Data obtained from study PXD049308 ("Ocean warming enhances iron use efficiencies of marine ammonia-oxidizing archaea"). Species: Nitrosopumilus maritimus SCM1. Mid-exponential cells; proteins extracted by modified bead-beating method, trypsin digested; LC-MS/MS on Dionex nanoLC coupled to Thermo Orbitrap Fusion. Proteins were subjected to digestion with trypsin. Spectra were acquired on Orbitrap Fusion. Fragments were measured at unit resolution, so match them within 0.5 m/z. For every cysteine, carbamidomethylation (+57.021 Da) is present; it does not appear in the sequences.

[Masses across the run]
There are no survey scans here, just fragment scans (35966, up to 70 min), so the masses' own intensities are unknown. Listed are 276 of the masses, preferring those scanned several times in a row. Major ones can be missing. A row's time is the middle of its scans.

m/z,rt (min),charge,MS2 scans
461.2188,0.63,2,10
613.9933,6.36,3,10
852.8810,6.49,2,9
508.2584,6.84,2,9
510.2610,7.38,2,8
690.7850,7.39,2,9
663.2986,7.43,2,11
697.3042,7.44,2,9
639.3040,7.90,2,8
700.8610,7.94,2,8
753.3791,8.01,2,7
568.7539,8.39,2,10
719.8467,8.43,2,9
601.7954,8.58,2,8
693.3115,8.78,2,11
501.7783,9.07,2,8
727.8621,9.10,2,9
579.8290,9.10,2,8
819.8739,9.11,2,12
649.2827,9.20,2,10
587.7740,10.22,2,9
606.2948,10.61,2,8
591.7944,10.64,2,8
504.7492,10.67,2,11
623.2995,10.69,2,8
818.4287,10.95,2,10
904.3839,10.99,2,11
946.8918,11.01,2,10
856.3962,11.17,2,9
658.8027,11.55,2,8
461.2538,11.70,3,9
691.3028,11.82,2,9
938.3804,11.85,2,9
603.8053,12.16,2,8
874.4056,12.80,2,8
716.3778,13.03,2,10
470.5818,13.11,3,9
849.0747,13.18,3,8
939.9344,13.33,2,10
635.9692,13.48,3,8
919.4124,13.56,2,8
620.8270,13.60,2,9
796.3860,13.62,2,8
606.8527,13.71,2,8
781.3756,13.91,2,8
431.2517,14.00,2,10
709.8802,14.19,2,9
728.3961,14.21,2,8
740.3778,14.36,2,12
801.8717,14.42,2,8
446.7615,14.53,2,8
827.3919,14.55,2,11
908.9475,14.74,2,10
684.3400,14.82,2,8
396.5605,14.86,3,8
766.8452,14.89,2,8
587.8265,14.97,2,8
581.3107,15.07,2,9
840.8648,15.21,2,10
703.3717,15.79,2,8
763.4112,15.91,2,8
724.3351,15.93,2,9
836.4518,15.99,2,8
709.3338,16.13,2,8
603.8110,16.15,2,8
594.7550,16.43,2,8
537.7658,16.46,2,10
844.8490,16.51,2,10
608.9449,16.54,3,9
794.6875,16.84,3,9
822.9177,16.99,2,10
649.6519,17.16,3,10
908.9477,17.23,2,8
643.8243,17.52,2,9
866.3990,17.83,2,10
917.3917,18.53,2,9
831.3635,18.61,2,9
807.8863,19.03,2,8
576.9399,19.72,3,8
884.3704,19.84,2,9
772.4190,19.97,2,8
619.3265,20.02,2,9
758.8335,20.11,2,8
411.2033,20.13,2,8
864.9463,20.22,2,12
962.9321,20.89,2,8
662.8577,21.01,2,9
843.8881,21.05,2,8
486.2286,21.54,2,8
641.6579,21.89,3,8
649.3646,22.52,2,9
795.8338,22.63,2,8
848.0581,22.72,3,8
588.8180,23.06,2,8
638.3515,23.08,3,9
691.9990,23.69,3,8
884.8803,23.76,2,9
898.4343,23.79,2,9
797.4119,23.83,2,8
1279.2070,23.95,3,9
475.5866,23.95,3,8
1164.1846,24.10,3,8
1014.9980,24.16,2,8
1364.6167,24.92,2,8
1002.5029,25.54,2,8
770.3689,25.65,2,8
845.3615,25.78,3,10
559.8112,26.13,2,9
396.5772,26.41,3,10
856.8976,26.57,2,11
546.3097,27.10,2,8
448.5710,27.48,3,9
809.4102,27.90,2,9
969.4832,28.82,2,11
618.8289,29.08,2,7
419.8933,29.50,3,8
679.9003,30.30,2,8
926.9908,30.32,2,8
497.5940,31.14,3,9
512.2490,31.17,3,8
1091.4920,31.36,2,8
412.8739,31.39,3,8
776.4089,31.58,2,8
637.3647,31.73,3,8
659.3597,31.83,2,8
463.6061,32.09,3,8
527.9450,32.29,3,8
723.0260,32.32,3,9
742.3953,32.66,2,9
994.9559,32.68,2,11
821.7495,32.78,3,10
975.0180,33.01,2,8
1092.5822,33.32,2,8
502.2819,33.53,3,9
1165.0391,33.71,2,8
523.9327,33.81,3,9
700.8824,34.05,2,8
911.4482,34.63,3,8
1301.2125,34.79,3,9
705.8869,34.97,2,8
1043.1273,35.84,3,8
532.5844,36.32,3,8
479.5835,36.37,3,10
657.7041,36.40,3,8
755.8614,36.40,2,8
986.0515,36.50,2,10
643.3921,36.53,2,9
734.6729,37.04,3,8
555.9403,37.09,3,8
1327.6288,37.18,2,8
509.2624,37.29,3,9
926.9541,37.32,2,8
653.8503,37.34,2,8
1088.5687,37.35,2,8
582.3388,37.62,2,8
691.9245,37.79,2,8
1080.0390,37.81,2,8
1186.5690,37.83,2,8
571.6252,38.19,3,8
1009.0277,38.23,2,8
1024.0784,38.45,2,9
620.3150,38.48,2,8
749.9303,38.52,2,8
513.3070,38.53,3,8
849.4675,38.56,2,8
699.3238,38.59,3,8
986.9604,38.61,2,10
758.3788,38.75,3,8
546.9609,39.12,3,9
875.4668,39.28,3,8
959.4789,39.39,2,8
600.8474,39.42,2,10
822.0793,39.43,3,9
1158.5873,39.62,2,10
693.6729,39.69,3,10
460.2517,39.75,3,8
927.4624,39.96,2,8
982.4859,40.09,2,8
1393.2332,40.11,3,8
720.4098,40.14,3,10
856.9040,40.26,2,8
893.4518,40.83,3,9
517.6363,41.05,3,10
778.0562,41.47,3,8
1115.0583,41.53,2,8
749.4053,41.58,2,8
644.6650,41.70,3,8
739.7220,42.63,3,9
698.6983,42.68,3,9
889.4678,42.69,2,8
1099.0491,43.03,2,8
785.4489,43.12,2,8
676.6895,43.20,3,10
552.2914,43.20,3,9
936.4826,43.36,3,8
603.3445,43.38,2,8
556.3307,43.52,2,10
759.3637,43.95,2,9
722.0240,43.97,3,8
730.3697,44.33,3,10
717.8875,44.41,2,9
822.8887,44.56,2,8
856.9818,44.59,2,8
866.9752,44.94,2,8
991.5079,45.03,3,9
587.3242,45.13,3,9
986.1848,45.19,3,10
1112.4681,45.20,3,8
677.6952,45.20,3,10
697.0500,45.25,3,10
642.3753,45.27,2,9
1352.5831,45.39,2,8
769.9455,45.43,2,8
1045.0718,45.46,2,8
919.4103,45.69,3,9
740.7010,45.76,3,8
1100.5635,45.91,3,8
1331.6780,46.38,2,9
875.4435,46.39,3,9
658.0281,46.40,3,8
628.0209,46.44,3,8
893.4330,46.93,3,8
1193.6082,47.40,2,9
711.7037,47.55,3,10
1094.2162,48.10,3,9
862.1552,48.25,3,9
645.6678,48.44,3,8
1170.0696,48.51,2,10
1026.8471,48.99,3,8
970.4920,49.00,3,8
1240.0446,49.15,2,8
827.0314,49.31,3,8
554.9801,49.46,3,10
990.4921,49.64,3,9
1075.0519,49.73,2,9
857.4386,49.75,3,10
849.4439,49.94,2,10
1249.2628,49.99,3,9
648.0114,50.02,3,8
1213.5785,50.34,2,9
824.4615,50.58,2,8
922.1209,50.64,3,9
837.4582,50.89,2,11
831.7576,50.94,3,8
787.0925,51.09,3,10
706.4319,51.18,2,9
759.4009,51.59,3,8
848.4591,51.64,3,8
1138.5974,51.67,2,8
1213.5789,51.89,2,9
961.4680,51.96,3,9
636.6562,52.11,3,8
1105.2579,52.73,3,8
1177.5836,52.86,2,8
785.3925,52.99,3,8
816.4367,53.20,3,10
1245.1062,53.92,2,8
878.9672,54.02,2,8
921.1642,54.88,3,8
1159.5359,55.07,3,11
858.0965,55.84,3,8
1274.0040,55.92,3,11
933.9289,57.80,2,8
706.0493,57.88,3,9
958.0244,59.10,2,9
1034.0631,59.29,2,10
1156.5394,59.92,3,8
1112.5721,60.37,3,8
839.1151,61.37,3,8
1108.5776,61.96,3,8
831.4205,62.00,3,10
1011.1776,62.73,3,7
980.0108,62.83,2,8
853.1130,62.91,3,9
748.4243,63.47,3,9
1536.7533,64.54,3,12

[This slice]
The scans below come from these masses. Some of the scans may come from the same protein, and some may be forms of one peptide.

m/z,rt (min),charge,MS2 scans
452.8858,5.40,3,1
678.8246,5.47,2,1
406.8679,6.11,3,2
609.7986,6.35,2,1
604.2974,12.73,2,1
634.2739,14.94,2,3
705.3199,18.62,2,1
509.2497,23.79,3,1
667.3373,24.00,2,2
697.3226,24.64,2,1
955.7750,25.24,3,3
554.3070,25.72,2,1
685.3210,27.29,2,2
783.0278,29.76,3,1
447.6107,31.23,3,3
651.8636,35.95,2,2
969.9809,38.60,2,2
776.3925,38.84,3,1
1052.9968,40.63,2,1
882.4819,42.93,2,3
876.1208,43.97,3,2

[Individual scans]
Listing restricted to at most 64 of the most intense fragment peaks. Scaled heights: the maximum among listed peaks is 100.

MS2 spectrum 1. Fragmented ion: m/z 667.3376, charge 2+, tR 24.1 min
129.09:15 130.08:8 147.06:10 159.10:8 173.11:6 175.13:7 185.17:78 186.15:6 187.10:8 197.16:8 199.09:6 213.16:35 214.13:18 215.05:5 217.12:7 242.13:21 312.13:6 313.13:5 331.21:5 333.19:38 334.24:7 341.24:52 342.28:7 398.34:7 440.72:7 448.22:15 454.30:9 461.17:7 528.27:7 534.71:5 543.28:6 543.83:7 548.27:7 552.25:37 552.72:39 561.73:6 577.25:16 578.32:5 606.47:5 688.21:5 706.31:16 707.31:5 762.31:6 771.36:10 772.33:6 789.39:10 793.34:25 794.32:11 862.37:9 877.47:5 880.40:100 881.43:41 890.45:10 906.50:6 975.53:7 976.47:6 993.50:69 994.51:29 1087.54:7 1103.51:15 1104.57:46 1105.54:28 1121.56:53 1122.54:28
Candidate sequences:
1. VIQLSSEEDWK: 0.99
From: Blue (Type 1) copper domain protein (Nmar_1637, A9A1L8)
Ion assignments: 880.40 is y7, 185.17 is a2, 993.50 is y8, 1121.56 is y9, 341.24 is b3, 881.43 is y7 13C, 333.19 is y2, 552.25 is y9-18^2, 213.16 is b2, 994.51 is y8 13C, 1122.54 is y9 13C, 793.34 is y6, 706.31 is y5, 577.25 is y4, 448.22 is y3, 129.09 is y1-18, 1103.51 is y9-18, 794.32 is y6 13C, 147.06 is y1, 862.37 is y7-18, 454.30 is b4, 159.10 is W immonium, 975.53 is y8-18, 440.72 is y7^2, 707.31 is y5 13C, 688.21 is y5-18, 578.32 is y4 13C

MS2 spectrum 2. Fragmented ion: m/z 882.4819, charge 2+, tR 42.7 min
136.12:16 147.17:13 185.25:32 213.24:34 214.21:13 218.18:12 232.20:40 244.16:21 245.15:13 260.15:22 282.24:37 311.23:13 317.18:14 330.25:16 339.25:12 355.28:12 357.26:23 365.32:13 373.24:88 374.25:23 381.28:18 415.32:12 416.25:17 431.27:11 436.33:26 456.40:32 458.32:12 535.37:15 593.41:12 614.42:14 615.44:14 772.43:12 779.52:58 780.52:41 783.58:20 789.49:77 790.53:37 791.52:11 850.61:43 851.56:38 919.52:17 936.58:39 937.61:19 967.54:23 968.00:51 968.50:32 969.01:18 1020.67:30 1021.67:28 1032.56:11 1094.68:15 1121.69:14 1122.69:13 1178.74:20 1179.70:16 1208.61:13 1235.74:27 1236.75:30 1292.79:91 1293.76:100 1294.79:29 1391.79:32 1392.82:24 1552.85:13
Candidate sequences:
1. VICVGGGTGIAPFVAFAK: 0.99
From: Oxidoreductase FAD/NAD(P)-binding domain protein (Nmar_0267, A9A335)
Ion assignments: 1292.79 is y14, 373.24 is b3, 779.52 is y7, 850.61 is y8, 213.24 is b2, 1391.79 is y15, 185.25 is a2, 1020.67 is y10, 1235.74 is y13, 436.33 is y4, 1392.82 is y15 13C, 967.54 is b11-18, 374.25 is b3 13C, 1178.74 is y12, 1179.70 is y12 13C, 535.37 is y5, 1121.69 is y11, 365.32 is y3, 147.17 is y1, 218.18 is y2, 355.28 is b3-18

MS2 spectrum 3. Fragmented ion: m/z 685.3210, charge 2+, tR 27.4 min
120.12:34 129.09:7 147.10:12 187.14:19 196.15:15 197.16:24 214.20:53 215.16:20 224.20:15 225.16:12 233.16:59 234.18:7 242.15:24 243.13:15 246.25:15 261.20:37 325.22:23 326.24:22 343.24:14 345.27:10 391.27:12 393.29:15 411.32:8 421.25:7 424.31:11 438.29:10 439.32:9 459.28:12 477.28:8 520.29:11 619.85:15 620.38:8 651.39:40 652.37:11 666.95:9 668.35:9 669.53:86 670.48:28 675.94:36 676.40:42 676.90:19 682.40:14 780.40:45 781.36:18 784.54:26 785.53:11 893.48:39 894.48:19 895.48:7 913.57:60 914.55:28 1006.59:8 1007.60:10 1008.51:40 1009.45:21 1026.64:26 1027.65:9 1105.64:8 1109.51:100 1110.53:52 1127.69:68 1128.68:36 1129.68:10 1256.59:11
Candidate sequences:
1. LFTDLEMESER: 0.99
From: Oxidoreductase FAD/NAD(P)-binding domain protein (Nmar_0267, A9A335)
Ion assignments: 1109.51 is y9, 233.16 is a2, 1110.53 is y9 13C, 780.40 is y6, 676.40 is parent-18^2, 651.39 is y5, 1008.51 is y8, 893.48 is y7, 261.20 is b2, 120.12 is F immonium, 1009.45 is y8 13C, 894.48 is y7 13C, 781.36 is y6 13C, 391.27 is y3, 459.28 is b4-18, 1256.59 is y10, 520.29 is y4, 652.37 is y5 13C, 345.27 is b3-17, 477.28 is b4

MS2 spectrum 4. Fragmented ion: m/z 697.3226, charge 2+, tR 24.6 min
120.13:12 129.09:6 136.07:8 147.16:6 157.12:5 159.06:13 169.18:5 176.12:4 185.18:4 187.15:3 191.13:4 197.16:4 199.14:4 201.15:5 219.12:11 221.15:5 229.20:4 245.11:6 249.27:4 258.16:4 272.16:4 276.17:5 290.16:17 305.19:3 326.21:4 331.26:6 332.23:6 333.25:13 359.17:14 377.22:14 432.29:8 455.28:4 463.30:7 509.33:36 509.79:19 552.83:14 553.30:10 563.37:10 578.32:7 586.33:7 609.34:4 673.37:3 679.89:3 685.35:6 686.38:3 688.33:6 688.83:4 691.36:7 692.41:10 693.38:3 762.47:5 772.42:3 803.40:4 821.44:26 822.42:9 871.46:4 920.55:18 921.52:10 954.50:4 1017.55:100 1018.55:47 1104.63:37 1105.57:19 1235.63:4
Candidate sequences:
1. TGMSPVEEMVGEK: 0.99
From: Oxidoreductase FAD/NAD(P)-binding domain protein (Nmar_0267, A9A335)
Ion assignments: 1017.55 is y9, 1018.55 is y9 13C, 1104.63 is y10, 509.33 is y9^2, 821.44 is y7, 1105.57 is y10 13C, 920.55 is y8, 290.16 is b3, 552.83 is y10^2, 377.22 is b4, 359.17 is b4-18, 333.25 is y3, 159.06 is b2, 563.37 is y5, 921.52 is y8 13C, 692.41 is y6, 822.42 is y7 13C, 432.29 is y4, 147.16 is y1, 129.09 is y1-18, 276.17 is y2, 272.16 is b3-18, 258.16 is y2-18, 1235.63 is y11, 693.38 is y6 13C

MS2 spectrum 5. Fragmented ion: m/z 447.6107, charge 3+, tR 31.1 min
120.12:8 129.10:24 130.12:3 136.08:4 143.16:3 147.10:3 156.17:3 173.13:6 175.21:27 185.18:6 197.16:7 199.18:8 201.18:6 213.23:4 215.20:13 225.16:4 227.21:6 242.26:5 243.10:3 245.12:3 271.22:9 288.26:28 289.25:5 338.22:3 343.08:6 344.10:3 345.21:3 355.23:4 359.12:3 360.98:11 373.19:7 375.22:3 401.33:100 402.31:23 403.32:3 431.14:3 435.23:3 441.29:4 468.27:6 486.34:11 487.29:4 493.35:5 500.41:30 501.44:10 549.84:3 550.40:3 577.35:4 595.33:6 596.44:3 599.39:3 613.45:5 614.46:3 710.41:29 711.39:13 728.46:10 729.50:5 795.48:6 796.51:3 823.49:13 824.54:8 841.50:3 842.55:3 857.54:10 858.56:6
Candidate sequences:
1. ELLKEDLVIIR: 0.95
From: Oxidoreductase FAD/NAD(P)-binding domain protein (Nmar_0267, A9A335)
Ion assignments: 401.33 is y3, 500.41 is y4, 710.41 is b6-18, 288.26 is y2, 175.21 is y1, 402.31 is y3 13C, 711.39 is b6-18 13C, 823.49 is b7-18, 215.20 is a2, 857.54 is y7, 728.46 is b6 or y6, 501.44 is y4 13C, 271.22 is y2-17, 824.54 is b7-18 13C, 858.56 is y7 13C, 493.35 is y8^2, 225.16 is b2-18, 841.50 is b7, 338.22 is b3-18

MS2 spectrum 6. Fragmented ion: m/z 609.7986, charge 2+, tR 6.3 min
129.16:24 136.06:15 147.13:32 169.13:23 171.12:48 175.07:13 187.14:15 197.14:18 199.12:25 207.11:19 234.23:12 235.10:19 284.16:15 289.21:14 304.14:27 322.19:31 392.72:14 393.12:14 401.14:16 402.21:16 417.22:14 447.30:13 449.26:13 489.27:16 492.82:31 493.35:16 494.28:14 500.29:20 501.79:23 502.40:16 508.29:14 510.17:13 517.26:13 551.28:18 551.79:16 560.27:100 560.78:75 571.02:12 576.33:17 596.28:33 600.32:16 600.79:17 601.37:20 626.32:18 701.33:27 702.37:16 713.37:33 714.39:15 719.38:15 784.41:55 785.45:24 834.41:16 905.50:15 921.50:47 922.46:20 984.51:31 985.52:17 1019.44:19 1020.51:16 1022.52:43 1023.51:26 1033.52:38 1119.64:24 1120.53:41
Candidate sequences:
1. AYSIASHAENR: 0.99
From: Oxidoreductase FAD/NAD(P)-binding domain protein (Nmar_0267, A9A335)
Ion assignments: 784.41 is y7, 713.37 is y6, 984.51 is y9, 492.82 is y9^2, 322.19 is b3, 304.14 is b3-18, 785.45 is y7 13C, 207.11 is a2, 235.10 is b2, 626.32 is y5, 985.52 is y9 13C, 600.79 is parent-18^2, 489.27 is y4, 401.14 is y3-17 or b8^2, 714.39 is y6 13C, 136.06 is Y immonium, 392.72 is y7^2, 417.22 is b4-18, 289.21 is y2, 175.07 is y1, 449.26 is y8^2

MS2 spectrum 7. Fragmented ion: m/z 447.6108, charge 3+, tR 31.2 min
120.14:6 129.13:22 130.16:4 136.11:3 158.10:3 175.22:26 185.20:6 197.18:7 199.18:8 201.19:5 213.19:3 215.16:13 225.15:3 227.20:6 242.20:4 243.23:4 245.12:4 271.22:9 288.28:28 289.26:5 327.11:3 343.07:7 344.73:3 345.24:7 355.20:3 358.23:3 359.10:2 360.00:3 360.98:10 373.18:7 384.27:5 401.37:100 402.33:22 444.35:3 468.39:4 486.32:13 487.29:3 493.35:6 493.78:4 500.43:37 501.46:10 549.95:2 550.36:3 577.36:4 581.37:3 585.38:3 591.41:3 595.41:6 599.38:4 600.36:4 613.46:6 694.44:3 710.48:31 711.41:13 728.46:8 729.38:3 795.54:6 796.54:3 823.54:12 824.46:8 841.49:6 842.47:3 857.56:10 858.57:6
The same precursor as scan 5 and at about the same time. The peaks in common include scan 5's b7, y1, y2, y3, y4, y7 and y8^2.
Candidate sequences:
1. ELLKEDLVIIR: 0.80
2. ELLKDELVIIR: 0.15
From: Oxidoreductase FAD/NAD(P)-binding domain protein (Nmar_0267, A9A335), if the peptide is right
Ion assignments, taking the likeliest candidate: 401.37 is y3, 500.43 is y4, 710.48 is b6-18, 288.28 is y2, 175.22 is y1, 402.33 is y3 13C, 711.41 is b6-18 13C, 215.16 is a2, 823.54 is b7-18, 857.56 is y7, 501.46 is y4 13C, 271.22 is y2-17, 728.46 is b6 or y6, 824.46 is b7-18 13C, 858.57 is y7 13C, 493.35 is y8^2, 841.49 is b7, 243.23 is b2, 225.15 is b2-18, 842.47 is b7 13C, 549.95 is y9^2

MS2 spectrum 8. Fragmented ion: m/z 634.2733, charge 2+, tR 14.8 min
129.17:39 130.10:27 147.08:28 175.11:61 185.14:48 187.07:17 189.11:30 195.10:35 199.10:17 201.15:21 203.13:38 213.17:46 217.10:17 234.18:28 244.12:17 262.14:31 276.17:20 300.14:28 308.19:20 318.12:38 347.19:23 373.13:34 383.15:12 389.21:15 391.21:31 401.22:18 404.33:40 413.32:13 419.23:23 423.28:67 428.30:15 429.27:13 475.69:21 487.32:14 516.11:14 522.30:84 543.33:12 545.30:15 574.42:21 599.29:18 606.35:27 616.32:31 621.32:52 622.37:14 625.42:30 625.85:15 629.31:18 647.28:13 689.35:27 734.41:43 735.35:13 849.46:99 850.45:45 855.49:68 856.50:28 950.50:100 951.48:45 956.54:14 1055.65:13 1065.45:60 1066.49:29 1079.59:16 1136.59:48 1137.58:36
Candidate sequences:
1. DSDTDLVMEDK: 0.99
From: Uncharacterized protein (Nmar_0442, A9A5D9)
Ion assignments: 950.50 is y8, 849.46 is y7, 522.30 is y4, 175.11 is a2, 1065.45 is y9, 621.32 is y5, 185.14 is b2-18, 850.45 is y7 13C, 951.48 is y8 13C, 734.41 is y6, 129.17 is y1-18, 203.13 is b2, 318.12 is b3, 262.14 is y2, 391.21 is y3, 625.42 is parent-18^2, 1066.49 is y9 13C, 300.14 is b3-18, 147.08 is y1, 419.23 is b4, 475.69 is y8^2, 401.22 is b4-18, 629.31 is b6-18, 244.12 is y2-18, 622.37 is y5 13C, 516.11 is b5-18, 647.28 is b6, 735.35 is y6 13C

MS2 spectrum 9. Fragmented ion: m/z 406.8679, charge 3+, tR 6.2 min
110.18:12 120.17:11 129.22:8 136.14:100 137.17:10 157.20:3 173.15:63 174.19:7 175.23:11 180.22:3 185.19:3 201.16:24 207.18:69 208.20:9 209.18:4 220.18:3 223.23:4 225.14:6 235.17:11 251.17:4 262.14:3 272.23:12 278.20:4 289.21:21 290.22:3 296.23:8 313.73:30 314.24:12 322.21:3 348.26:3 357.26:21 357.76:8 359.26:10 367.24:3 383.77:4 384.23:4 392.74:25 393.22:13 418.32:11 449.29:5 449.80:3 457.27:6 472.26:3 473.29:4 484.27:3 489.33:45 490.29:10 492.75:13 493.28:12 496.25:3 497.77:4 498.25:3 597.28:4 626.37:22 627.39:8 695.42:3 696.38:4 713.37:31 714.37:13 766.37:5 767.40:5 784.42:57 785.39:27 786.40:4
Same neutral mass as scan 6, in a different charge state and at about the same time. Recurring here: scan 6's y1, y2, y4, y5, y6, y7, y8^2 and y9^2.
Candidate sequences:
1. AYSIASHAENR: 0.99
From: Oxidoreductase FAD/NAD(P)-binding domain protein (Nmar_0267, A9A335)
Ion assignments: 136.14 is Y immonium, 207.18 is a2, 784.42 is y7, 489.33 is y4, 713.37 is y6, 313.73 is y5^2, 785.39 is y7 13C, 626.37 is y5, 357.26 is y6^2, 289.21 is y2, 492.75 is y9^2, 714.37 is y6 13C, 272.23 is y2-17, 110.18 is H immonium, 418.32 is y3, 235.17 is b2, 175.23 is y1, 490.29 is y4 13C, 627.39 is y5 13C, 449.29 is y8^2, 767.40 is y7-17, 766.37 is y7-18, 696.38 is y6-17, 695.42 is y6-18, 157.20 is y1-18, 322.21 is b3, 472.26 is y4-17

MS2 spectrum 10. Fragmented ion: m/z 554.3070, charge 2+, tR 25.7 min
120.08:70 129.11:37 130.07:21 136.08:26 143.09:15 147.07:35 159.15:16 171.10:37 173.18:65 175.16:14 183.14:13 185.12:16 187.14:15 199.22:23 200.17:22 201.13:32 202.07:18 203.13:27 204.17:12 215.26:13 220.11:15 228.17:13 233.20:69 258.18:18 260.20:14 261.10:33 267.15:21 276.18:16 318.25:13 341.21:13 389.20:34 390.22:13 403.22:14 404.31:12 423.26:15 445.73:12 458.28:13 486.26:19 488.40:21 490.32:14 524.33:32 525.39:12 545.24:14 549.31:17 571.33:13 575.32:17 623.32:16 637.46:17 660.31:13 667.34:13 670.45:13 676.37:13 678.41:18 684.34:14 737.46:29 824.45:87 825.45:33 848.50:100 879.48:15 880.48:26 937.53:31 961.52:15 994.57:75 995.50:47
Candidate sequences:
1. LGLSNVTFEK: 0.99
From: Methyltransferase type 11 (Nmar_1457, A9A3U1)
Ion assignments: 824.45 is y7, 994.57 is y9, 120.08 is F immonium, 995.50 is y9 13C, 129.11 is y1-18, 171.10 is b2, 147.07 is y1, 825.45 is y7 13C, 524.33 is y4, 937.53 is y8, 737.46 is y6, 258.18 is y2-18, 623.32 is y5, 276.18 is y2, 423.26 is y3, 143.09 is a2, 961.52 is b9, 545.24 is parent-18^2, 667.34 is b7-18, 525.39 is y4 13C

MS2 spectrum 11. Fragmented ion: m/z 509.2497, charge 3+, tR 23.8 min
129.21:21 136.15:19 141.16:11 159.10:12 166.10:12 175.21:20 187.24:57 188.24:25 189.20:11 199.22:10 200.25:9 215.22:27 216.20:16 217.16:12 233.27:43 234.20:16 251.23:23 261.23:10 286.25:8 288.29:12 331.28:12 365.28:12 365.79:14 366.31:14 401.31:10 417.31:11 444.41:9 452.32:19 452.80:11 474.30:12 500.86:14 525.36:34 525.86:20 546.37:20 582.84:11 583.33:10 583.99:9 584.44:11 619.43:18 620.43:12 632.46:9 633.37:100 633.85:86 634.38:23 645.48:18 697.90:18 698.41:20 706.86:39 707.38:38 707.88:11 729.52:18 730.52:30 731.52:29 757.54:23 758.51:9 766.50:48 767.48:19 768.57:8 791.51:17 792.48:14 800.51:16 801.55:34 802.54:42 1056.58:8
Candidate sequences:
1. LFTDLEMESERR: 0.99
From: Oxidoreductase FAD/NAD(P)-binding domain protein (Nmar_0267, A9A335)
Ion assignments: 633.37 is y10^2, 233.27 is a2, 706.86 is y11^2, 525.36 is y8^2, 175.21 is y1, 331.28 is y2, 582.84 is y9^2, 261.23 is b2

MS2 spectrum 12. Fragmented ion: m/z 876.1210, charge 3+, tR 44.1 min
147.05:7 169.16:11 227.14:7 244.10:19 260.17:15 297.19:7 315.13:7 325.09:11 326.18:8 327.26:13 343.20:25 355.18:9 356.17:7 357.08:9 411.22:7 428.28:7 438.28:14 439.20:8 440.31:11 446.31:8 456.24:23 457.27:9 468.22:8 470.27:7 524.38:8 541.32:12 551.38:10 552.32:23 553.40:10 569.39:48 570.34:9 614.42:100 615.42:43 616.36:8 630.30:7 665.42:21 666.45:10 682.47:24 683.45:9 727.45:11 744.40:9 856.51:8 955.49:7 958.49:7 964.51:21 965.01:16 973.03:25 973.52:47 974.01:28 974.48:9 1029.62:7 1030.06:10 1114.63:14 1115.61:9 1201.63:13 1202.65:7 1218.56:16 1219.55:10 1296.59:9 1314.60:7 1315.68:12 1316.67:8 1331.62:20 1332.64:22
Candidate sequences:
1. ENVLLIPATSSGENSGSNEIPAWIK: 0.99
From: Blue (Type 1) copper domain protein (Nmar_1637, A9A1L8)
Ion assignments: 614.42 is y5, 569.39 is b5, 615.42 is y5 13C, 973.03 is y19^2, 343.20 is b3, 682.47 is b6, 456.24 is b4, 552.32 is b5-17, 665.42 is b6-17, 244.10 is b2, 260.17 is y2, 1114.63 is y10, 438.28 is b4-18, 1201.63 is y11, 541.32 is a5, 1315.68 is y12, 727.45 is y6, 325.09 is b3-18, 551.38 is b5-18, 666.45 is b6-17 13C, 553.40 is b5-17 13C, 457.27 is b4 13C, 570.34 is b5 13C, 1115.61 is y10 13C, 683.45 is b6 13C, 446.31 is y3, 1316.67 is y12 13C, 856.51 is y7, 1202.65 is y11 13C, 315.13 is a3, 1029.62 is y20^2, 147.05 is y1, 227.14 is b2-17

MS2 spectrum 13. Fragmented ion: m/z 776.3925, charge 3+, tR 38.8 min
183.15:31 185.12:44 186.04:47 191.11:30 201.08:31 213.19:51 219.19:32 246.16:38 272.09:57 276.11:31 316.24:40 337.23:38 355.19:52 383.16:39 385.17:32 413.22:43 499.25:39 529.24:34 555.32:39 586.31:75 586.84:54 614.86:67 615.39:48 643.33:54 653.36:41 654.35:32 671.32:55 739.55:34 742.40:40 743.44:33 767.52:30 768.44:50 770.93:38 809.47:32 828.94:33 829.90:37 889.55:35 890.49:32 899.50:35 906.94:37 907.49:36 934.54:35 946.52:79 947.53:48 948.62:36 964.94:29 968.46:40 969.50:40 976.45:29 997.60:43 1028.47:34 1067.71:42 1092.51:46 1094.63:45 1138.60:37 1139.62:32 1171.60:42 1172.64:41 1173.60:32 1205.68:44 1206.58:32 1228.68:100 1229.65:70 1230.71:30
Candidate sequences:
1. QGTIDGVIDSLGPQGFVTEHEK: 0.99
From: Oxidoreductase FAD/NAD(P)-binding domain protein (Nmar_0267, A9A335)
Ion assignments: 1228.68 is y11, 946.52 is y8, 586.31 is y16^3 or y10^2, 1229.65 is y11 13C, 614.86 is y11^2, 671.32 is b7 or y12^2, 643.33 is y5, 947.53 is y8 13C, 186.04 is b2, 413.22 is y3, 1171.60 is y10, 653.36 is b7-18, 742.40 is y6, 906.94 is y17^2, 889.55 is y7, 899.50 is b9, 828.94 is y15^2, 276.11 is y2, 964.94 is y18^2

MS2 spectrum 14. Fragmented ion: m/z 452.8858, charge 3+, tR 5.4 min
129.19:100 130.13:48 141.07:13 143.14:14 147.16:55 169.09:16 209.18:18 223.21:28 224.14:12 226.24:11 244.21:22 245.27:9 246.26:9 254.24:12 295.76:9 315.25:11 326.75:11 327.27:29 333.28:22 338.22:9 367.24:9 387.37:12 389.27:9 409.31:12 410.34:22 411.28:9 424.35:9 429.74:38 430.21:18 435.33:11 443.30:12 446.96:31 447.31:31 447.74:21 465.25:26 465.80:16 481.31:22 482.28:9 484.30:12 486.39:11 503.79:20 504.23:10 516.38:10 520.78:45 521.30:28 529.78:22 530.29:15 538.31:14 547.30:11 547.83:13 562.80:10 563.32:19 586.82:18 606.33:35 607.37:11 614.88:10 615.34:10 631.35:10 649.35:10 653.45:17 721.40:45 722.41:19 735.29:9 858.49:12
Candidate sequences:
1. QGLEAHDGTDSVK: 0.99
From: Blue (Type 1) copper domain protein (Nmar_1637, A9A1L8)
Ion assignments: 129.19 is y1-18, 147.16 is y1, 520.78 is y10-18^2, 721.40 is y7, 429.74 is y8^2, 606.33 is y6, 447.31 is parent-18^3, 465.25 is y9^2, 481.31 is b5-18, 333.28 is y3, 529.78 is y10^2, 722.41 is y7 13C, 169.09 is b2-17, 858.49 is y8, 315.25 is y3-18, 607.37 is y6 13C, 614.88 is y12^2, 246.26 is y2

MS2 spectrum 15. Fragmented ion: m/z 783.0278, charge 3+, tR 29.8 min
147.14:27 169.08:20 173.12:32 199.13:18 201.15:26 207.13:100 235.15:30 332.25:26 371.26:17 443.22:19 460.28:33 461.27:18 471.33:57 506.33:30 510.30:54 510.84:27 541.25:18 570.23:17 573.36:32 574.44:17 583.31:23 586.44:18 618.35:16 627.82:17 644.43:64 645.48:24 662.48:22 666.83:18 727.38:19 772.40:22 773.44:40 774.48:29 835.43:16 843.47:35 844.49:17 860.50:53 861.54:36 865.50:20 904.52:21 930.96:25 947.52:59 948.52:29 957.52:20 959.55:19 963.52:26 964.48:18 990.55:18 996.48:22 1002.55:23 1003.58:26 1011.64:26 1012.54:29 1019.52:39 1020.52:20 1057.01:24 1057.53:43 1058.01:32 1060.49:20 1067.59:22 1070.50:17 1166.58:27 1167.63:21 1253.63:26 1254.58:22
Candidate sequences:
1. SFPNSHFTGYDFSSEAIQNAK: 0.99
From: Methyltransferase type 11 (Nmar_1457, A9A3U1)
Ion assignments: 207.13 is a2, 644.43 is y6, 947.52 is y9, 860.50 is y8, 773.44 is y7, 861.54 is y8 13C, 843.47 is b15-18^2 or y8-17, 460.28 is y4, 573.36 is y5, 235.15 is b2, 948.52 is y9 13C, 147.14 is y1, 332.25 is y3, 201.15 is y2-17, 1253.63 is b11, 645.48 is y6 13C, 1254.58 is b11 13C, 957.52 is b9-18, 443.22 is y4-17, 618.35 is b11-18^2

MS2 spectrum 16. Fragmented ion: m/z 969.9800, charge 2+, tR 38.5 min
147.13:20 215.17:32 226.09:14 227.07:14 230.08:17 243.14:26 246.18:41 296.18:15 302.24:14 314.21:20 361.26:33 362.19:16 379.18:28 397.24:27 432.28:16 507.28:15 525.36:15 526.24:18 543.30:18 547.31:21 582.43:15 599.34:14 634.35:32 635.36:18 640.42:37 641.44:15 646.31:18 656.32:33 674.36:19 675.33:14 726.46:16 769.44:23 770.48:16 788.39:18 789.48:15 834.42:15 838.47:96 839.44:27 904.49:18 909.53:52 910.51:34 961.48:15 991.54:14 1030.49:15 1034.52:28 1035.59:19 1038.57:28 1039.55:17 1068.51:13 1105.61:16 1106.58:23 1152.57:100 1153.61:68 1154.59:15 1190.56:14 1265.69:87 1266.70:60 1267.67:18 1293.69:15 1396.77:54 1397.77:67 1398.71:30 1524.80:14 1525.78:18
Candidate sequences:
1. ELATQMLNEAGFSSVDVK: 0.99
From: Methyltransferase type 11 (Nmar_1457, A9A3U1)
Ion assignments: 1152.57 is y11, 838.47 is y8, 1265.69 is y12, 1153.61 is y11 13C, 1266.70 is y12 13C, 1396.77 is y13, 909.53 is y9, 246.18 is y2, 910.51 is y9 13C, 656.32 is b6-18, 361.26 is y3, 215.17 is a2, 634.35 is y6, 1038.57 is y10, 397.24 is b4-18, 839.44 is y8 13C, 243.14 is b2, 769.44 is b7-18, 547.31 is y5, 147.13 is y1, 314.21 is b3, 674.36 is b6, 646.31 is a6, 543.30 is b5, 526.24 is b5-17, 1039.55 is y10 13C, 1030.49 is b9, 525.36 is b5-18, 296.18 is b3-18, 1524.80 is y14

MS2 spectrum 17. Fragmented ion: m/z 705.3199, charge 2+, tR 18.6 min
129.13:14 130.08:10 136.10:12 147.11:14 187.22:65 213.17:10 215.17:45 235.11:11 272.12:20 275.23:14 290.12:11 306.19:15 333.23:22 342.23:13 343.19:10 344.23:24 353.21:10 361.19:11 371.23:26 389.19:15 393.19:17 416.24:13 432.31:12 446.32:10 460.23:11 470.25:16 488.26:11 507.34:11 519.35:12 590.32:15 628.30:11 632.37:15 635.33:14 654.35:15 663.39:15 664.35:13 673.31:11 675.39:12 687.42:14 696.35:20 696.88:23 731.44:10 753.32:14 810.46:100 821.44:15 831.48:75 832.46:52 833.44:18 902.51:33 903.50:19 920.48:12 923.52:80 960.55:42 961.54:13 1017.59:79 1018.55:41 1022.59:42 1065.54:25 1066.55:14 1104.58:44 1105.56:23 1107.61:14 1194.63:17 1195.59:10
Against scan 4, the neutral mass is about 15.99 Da heavier. The peaks in common include scan 4's y1, y3, y4, y7, y8, y9 and y10. Shifted by that mass: scan 4's b3 to 306.19, b4 to 393.19.
Candidate sequences:
1. TGM[Oxidation]SPVEEMVGEK: 0.99
From: Oxidoreductase FAD/NAD(P)-binding domain protein (Nmar_0267, A9A335)
Ion assignments: 1017.59 is y9, 1104.58 is y10, 960.55 is b9-18, 1018.55 is y9 13C, 1105.56 is y10 13C, 333.23 is y3, 696.35 is parent-18^2, 393.19 is b4, 821.44 is y7, 306.19 is b3, 129.13 is y1-18, 147.11 is y1, 961.54 is b9-18 13C, 920.48 is y8, 675.39 is y6-17, 432.31 is y4

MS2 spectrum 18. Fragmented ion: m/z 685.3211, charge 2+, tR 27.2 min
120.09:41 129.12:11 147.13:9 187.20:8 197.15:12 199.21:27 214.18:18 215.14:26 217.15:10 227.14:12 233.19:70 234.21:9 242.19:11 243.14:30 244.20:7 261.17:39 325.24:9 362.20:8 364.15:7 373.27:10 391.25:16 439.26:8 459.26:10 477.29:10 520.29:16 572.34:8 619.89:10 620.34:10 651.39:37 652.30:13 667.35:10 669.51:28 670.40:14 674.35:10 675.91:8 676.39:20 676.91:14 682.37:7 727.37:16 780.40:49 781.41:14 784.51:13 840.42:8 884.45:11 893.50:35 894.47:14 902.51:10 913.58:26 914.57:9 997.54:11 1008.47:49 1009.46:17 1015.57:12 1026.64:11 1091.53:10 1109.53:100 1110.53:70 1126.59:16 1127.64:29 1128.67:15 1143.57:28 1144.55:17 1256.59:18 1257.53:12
Same precursor as scan 3 and at about the same time. Recurring here: scan 3's y3, y4, y5, y6, y7, y8, y9 and y10.
Candidate sequences:
1. LFTDLEMESER: 0.99
From: Oxidoreductase FAD/NAD(P)-binding domain protein (Nmar_0267, A9A335)
Ion assignments: 1109.53 is y9, 233.19 is a2, 1110.53 is y9 13C, 780.40 is y6, 1008.47 is y8, 120.09 is F immonium, 261.17 is b2, 651.39 is y5, 893.50 is y7, 243.14 is b2-18, 676.39 is parent-18^2, 1256.59 is y10, 1009.46 is y8 13C, 391.25 is y3, 520.29 is y4, 781.41 is y6 13C, 894.47 is y7 13C, 652.30 is y5 13C, 1257.53 is y10 13C, 1091.53 is y9-18, 477.29 is b4, 373.27 is y3-18, 459.26 is b4-18, 572.34 is b5-18, 362.20 is b3

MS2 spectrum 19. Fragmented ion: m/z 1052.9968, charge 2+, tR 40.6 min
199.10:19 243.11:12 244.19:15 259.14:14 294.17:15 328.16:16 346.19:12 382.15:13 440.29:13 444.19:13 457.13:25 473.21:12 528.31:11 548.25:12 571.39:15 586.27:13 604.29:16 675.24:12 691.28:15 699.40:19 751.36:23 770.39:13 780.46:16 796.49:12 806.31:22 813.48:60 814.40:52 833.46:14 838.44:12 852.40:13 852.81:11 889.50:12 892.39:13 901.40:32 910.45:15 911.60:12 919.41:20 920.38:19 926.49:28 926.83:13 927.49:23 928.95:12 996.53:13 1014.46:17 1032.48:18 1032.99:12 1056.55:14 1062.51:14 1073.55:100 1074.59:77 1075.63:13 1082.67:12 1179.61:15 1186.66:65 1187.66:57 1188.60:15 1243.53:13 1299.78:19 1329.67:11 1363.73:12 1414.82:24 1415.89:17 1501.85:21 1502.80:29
Candidate sequences:
1. GGSGSEESDIIFINQNYFK: 0.99
From: Blue (Type 1) copper domain protein (Nmar_1637, A9A1L8)
Ion assignments: 1073.55 is y8, 1074.59 is y8 13C, 1186.66 is y9, 813.48 is y6, 1187.66 is y9 13C, 901.40 is b10-18, 926.49 is y7, 1414.82 is y11, 751.36 is y12^2, 806.31 is b9, 1501.85 is y12, 919.41 is b10, 1299.78 is y10, 699.40 is y5, 1032.48 is b11, 1415.89 is y11 13C, 1014.46 is b11-18, 604.29 is b7, 328.16 is b5-18, 1179.61 is b12, 571.39 is y4, 691.28 is b8, 294.17 is y2, 259.14 is b4, 1056.55 is y8-17, 440.29 is y3-17, 586.27 is b7-18, 346.19 is b5

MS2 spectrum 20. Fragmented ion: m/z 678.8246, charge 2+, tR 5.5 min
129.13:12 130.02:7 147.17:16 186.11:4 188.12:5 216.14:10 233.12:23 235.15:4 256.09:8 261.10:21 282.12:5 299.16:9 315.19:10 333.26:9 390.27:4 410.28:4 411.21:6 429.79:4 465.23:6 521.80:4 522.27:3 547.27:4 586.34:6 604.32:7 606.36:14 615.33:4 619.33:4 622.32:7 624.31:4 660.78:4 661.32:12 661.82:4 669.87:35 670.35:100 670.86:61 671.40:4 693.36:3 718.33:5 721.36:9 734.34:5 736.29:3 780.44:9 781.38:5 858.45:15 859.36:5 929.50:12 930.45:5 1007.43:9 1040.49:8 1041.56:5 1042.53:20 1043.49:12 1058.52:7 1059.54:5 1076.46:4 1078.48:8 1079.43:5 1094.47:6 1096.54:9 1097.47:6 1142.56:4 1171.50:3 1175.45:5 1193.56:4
Same neutral mass as scan 14, at another charge and at about the same time. The peaks in common include scan 14's y1, y3, y6, y7, y8, y8^2 and y9^2.
Candidate sequences:
1. QGLEAHDGTDSVK: 0.99
From: Blue (Type 1) copper domain protein (Nmar_1637, A9A1L8)
Ion assignments: 669.87 is parent-18^2, 147.17 is y1, 858.45 is y8, 606.36 is y6, 929.50 is y9, 129.13 is y1-18, 315.19 is y3-18, 780.44 is a8, 1007.43 is b10-17, 333.26 is y3, 721.36 is y7, 299.16 is b3, 1040.49 is y10-18, 1058.52 is y10, 1094.47 is b11-17, 586.34 is y11^2, 465.23 is y9^2, 411.21 is b4-17, 859.36 is y8 13C, 734.34 is b7-17, 282.12 is b3-17, 1059.54 is y10 13C, 930.45 is y9 13C, 186.11 is b2, 429.79 is y8^2, 1193.56 is b12-17, 619.33 is b6-17, 410.28 is b4-18

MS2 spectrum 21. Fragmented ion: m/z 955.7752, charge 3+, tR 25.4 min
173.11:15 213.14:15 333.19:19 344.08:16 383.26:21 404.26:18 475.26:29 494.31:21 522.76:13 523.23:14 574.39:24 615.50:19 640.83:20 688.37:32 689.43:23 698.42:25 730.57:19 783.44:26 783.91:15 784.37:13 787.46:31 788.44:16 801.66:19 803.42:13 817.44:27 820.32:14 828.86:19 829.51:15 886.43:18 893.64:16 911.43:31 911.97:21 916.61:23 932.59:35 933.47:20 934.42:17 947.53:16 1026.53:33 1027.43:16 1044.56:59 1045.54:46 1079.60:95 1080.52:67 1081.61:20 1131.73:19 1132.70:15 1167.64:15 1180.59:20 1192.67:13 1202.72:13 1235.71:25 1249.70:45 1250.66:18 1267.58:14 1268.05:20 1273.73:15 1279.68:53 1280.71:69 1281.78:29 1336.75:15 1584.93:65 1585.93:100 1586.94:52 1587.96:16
Candidate sequences:
1. DSSAHTVTSGTPDEGSSGIFDSGVVAAGEK: 0.90
From: Blue (Type 1) copper domain protein (Nmar_1637, A9A1L8)
Ion assignments: 1079.60 is y11, 1080.52 is y11 13C, 1044.56 is b11, 1279.68 is y27-18^2, 1045.54 is b11 13C, 1249.70 is y13, 932.59 is y10, 1026.53 is b11-18, 911.43 is y19^2, 475.26 is y5, 817.44 is y9, 698.42 is b7, 574.39 is y6, 933.47 is y10 13C, 730.57 is y8, 333.19 is y3 or a4, 886.43 is b9, 1250.66 is y13 13C, 404.26 is y4, 1027.43 is b11-18 13C, 1336.75 is y14, 1192.67 is y12, 522.76 is b11^2

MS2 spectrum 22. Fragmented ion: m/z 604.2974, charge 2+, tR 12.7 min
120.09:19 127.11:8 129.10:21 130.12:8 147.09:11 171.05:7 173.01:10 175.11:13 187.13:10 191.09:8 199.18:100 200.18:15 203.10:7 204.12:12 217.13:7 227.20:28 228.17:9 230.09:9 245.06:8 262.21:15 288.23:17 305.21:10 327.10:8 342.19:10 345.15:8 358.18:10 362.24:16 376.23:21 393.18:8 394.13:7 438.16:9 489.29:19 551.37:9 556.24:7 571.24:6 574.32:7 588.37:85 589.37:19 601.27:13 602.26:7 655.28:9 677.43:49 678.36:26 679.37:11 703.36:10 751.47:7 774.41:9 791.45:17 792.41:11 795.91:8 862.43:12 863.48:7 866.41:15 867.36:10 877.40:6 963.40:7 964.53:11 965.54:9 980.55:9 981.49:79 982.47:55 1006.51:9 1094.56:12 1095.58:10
Candidate sequences:
1. IIDYDPESQK: 0.99
From: Methyltransferase type 11 (Nmar_1457, A9A3U1)
Ion assignments: 199.18 is a2, 588.37 is y5, 981.49 is y8, 982.47 is y8 13C, 227.20 is b2, 129.10 is y1-18, 589.37 is y5 13C, 362.24 is y3, 866.41 is y7, 1094.56 is y9, 147.09 is y1, 1095.58 is y9 13C, 867.36 is y7 13C, 342.19 is b3, 703.36 is y6, 963.40 is y8-18, 571.24 is y5-17

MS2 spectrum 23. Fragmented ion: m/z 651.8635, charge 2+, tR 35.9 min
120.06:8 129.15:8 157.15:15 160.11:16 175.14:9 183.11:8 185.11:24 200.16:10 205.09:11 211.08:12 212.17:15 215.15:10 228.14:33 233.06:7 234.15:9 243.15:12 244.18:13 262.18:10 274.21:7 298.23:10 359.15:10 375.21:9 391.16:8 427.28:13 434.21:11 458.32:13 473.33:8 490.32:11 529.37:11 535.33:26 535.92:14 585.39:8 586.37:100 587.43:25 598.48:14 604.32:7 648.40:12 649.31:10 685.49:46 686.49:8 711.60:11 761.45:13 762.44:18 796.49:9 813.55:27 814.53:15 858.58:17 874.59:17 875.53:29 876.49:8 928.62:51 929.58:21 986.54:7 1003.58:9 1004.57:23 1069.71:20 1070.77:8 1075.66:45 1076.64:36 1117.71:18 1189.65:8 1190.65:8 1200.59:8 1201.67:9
Candidate sequences:
1. INFDQVGAALVR: 0.99
From: Blue (Type 1) copper domain protein (Nmar_1637, A9A1L8)
Ion assignments: 586.37 is y6, 928.62 is y9, 685.49 is y7, 1075.66 is y10, 1076.64 is y10 13C, 228.14 is b2, 813.55 is y8, 587.43 is y6 13C, 929.58 is y9 13C, 814.53 is y8 13C, 157.15 is y1-18, 458.32 is y4, 211.08 is b2-17, 490.32 is b4, 529.37 is y5, 200.16 is a2, 175.14 is y1, 796.49 is y8-17, 375.21 is b3, 1189.65 is y11, 473.33 is b4-17, 1190.65 is y11 13C, 686.49 is y7 13C, 120.06 is F immonium, 274.21 is y2

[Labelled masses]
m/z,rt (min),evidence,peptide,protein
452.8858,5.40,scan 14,QGLEAHDGTDSVK,Blue (Type 1) copper domain protein (A9A1L8)
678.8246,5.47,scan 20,QGLEAHDGTDSVK,Blue (Type 1) copper domain protein (A9A1L8)
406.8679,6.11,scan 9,AYSIASHAENR,Oxidoreductase FAD/NAD(P)-binding domain protein (A9A335)
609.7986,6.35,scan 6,AYSIASHAENR,Oxidoreductase FAD/NAD(P)-binding domain protein (A9A335)
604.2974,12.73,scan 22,IIDYDPESQK,Methyltransferase type 11 (A9A3U1)
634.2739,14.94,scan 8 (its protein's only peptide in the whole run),DSDTDLVMEDK,Uncharacterized protein (A9A5D9) (rests on one peptide)
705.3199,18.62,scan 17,TGM[Oxidation]SPVEEMVGEK,Oxidoreductase FAD/NAD(P)-binding domain protein (A9A335)
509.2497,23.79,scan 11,LFTDLEMESERR,Oxidoreductase FAD/NAD(P)-binding domain protein (A9A335)
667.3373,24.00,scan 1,VIQLSSEEDWK,Blue (Type 1) copper domain protein (A9A1L8)
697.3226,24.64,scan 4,TGMSPVEEMVGEK,Oxidoreductase FAD/NAD(P)-binding domain protein (A9A335)
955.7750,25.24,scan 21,DSSAHTVTSGTPDEGSSGIFDSGVVAAGEK,Blue (Type 1) copper domain protein (A9A1L8)
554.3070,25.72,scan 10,LGLSNVTFEK,Methyltransferase type 11 (A9A3U1)
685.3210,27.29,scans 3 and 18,LFTDLEMESER,Oxidoreductase FAD/NAD(P)-binding domain protein (A9A335)
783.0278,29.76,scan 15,SFPNSHFTGYDFSSEAIQNAK,Methyltransferase type 11 (A9A3U1)
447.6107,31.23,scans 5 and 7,ELLKEDLVIIR,Oxidoreductase FAD/NAD(P)-binding domain protein (A9A335)
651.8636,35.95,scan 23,INFDQVGAALVR,Blue (Type 1) copper domain protein (A9A1L8)
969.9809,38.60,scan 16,ELATQMLNEAGFSSVDVK,Methyltransferase type 11 (A9A3U1)
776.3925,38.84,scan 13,QGTIDGVIDSLGPQGFVTEHEK,Oxidoreductase FAD/NAD(P)-binding domain protein (A9A335)
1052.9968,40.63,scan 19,GGSGSEESDIIFINQNYFK,Blue (Type 1) copper domain protein (A9A1L8)
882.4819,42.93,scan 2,VICVGGGTGIAPFVAFAK,Oxidoreductase FAD/NAD(P)-binding domain protein (A9A335)
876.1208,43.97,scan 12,ENVLLIPATSSGENSGSNEIPAWIK,Blue (Type 1) copper domain protein (A9A1L8)

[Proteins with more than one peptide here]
- Scans 1, 12, 14, 19, 20, 21 and 23: 6 peptides of Blue (Type 1) copper domain protein (Nmar_1637, A9A1L8). These scans cover residues 25-43, 321-331, 383-407, 474-503 and 568-592 of its 623 residues.
- Scans 2, 3, 4, 5, 6, 9, 11, 13, 17 and 18: 7 peptides of Oxidoreductase FAD/NAD(P)-binding domain protein (Nmar_0267, A9A335). These scans cover residues 13-23, 55-65, 122-139, 167-178, 219-231 and 245-266 of its 280 residues. Scan 7 may belong here too.
- Scans 10, 15, 16 and 22: 4 peptides of Methyltransferase type 11 (Nmar_1457, A9A3U1). These scans cover residues 67-76, 183-203, 209-218 and 312-329 of its 344 residues.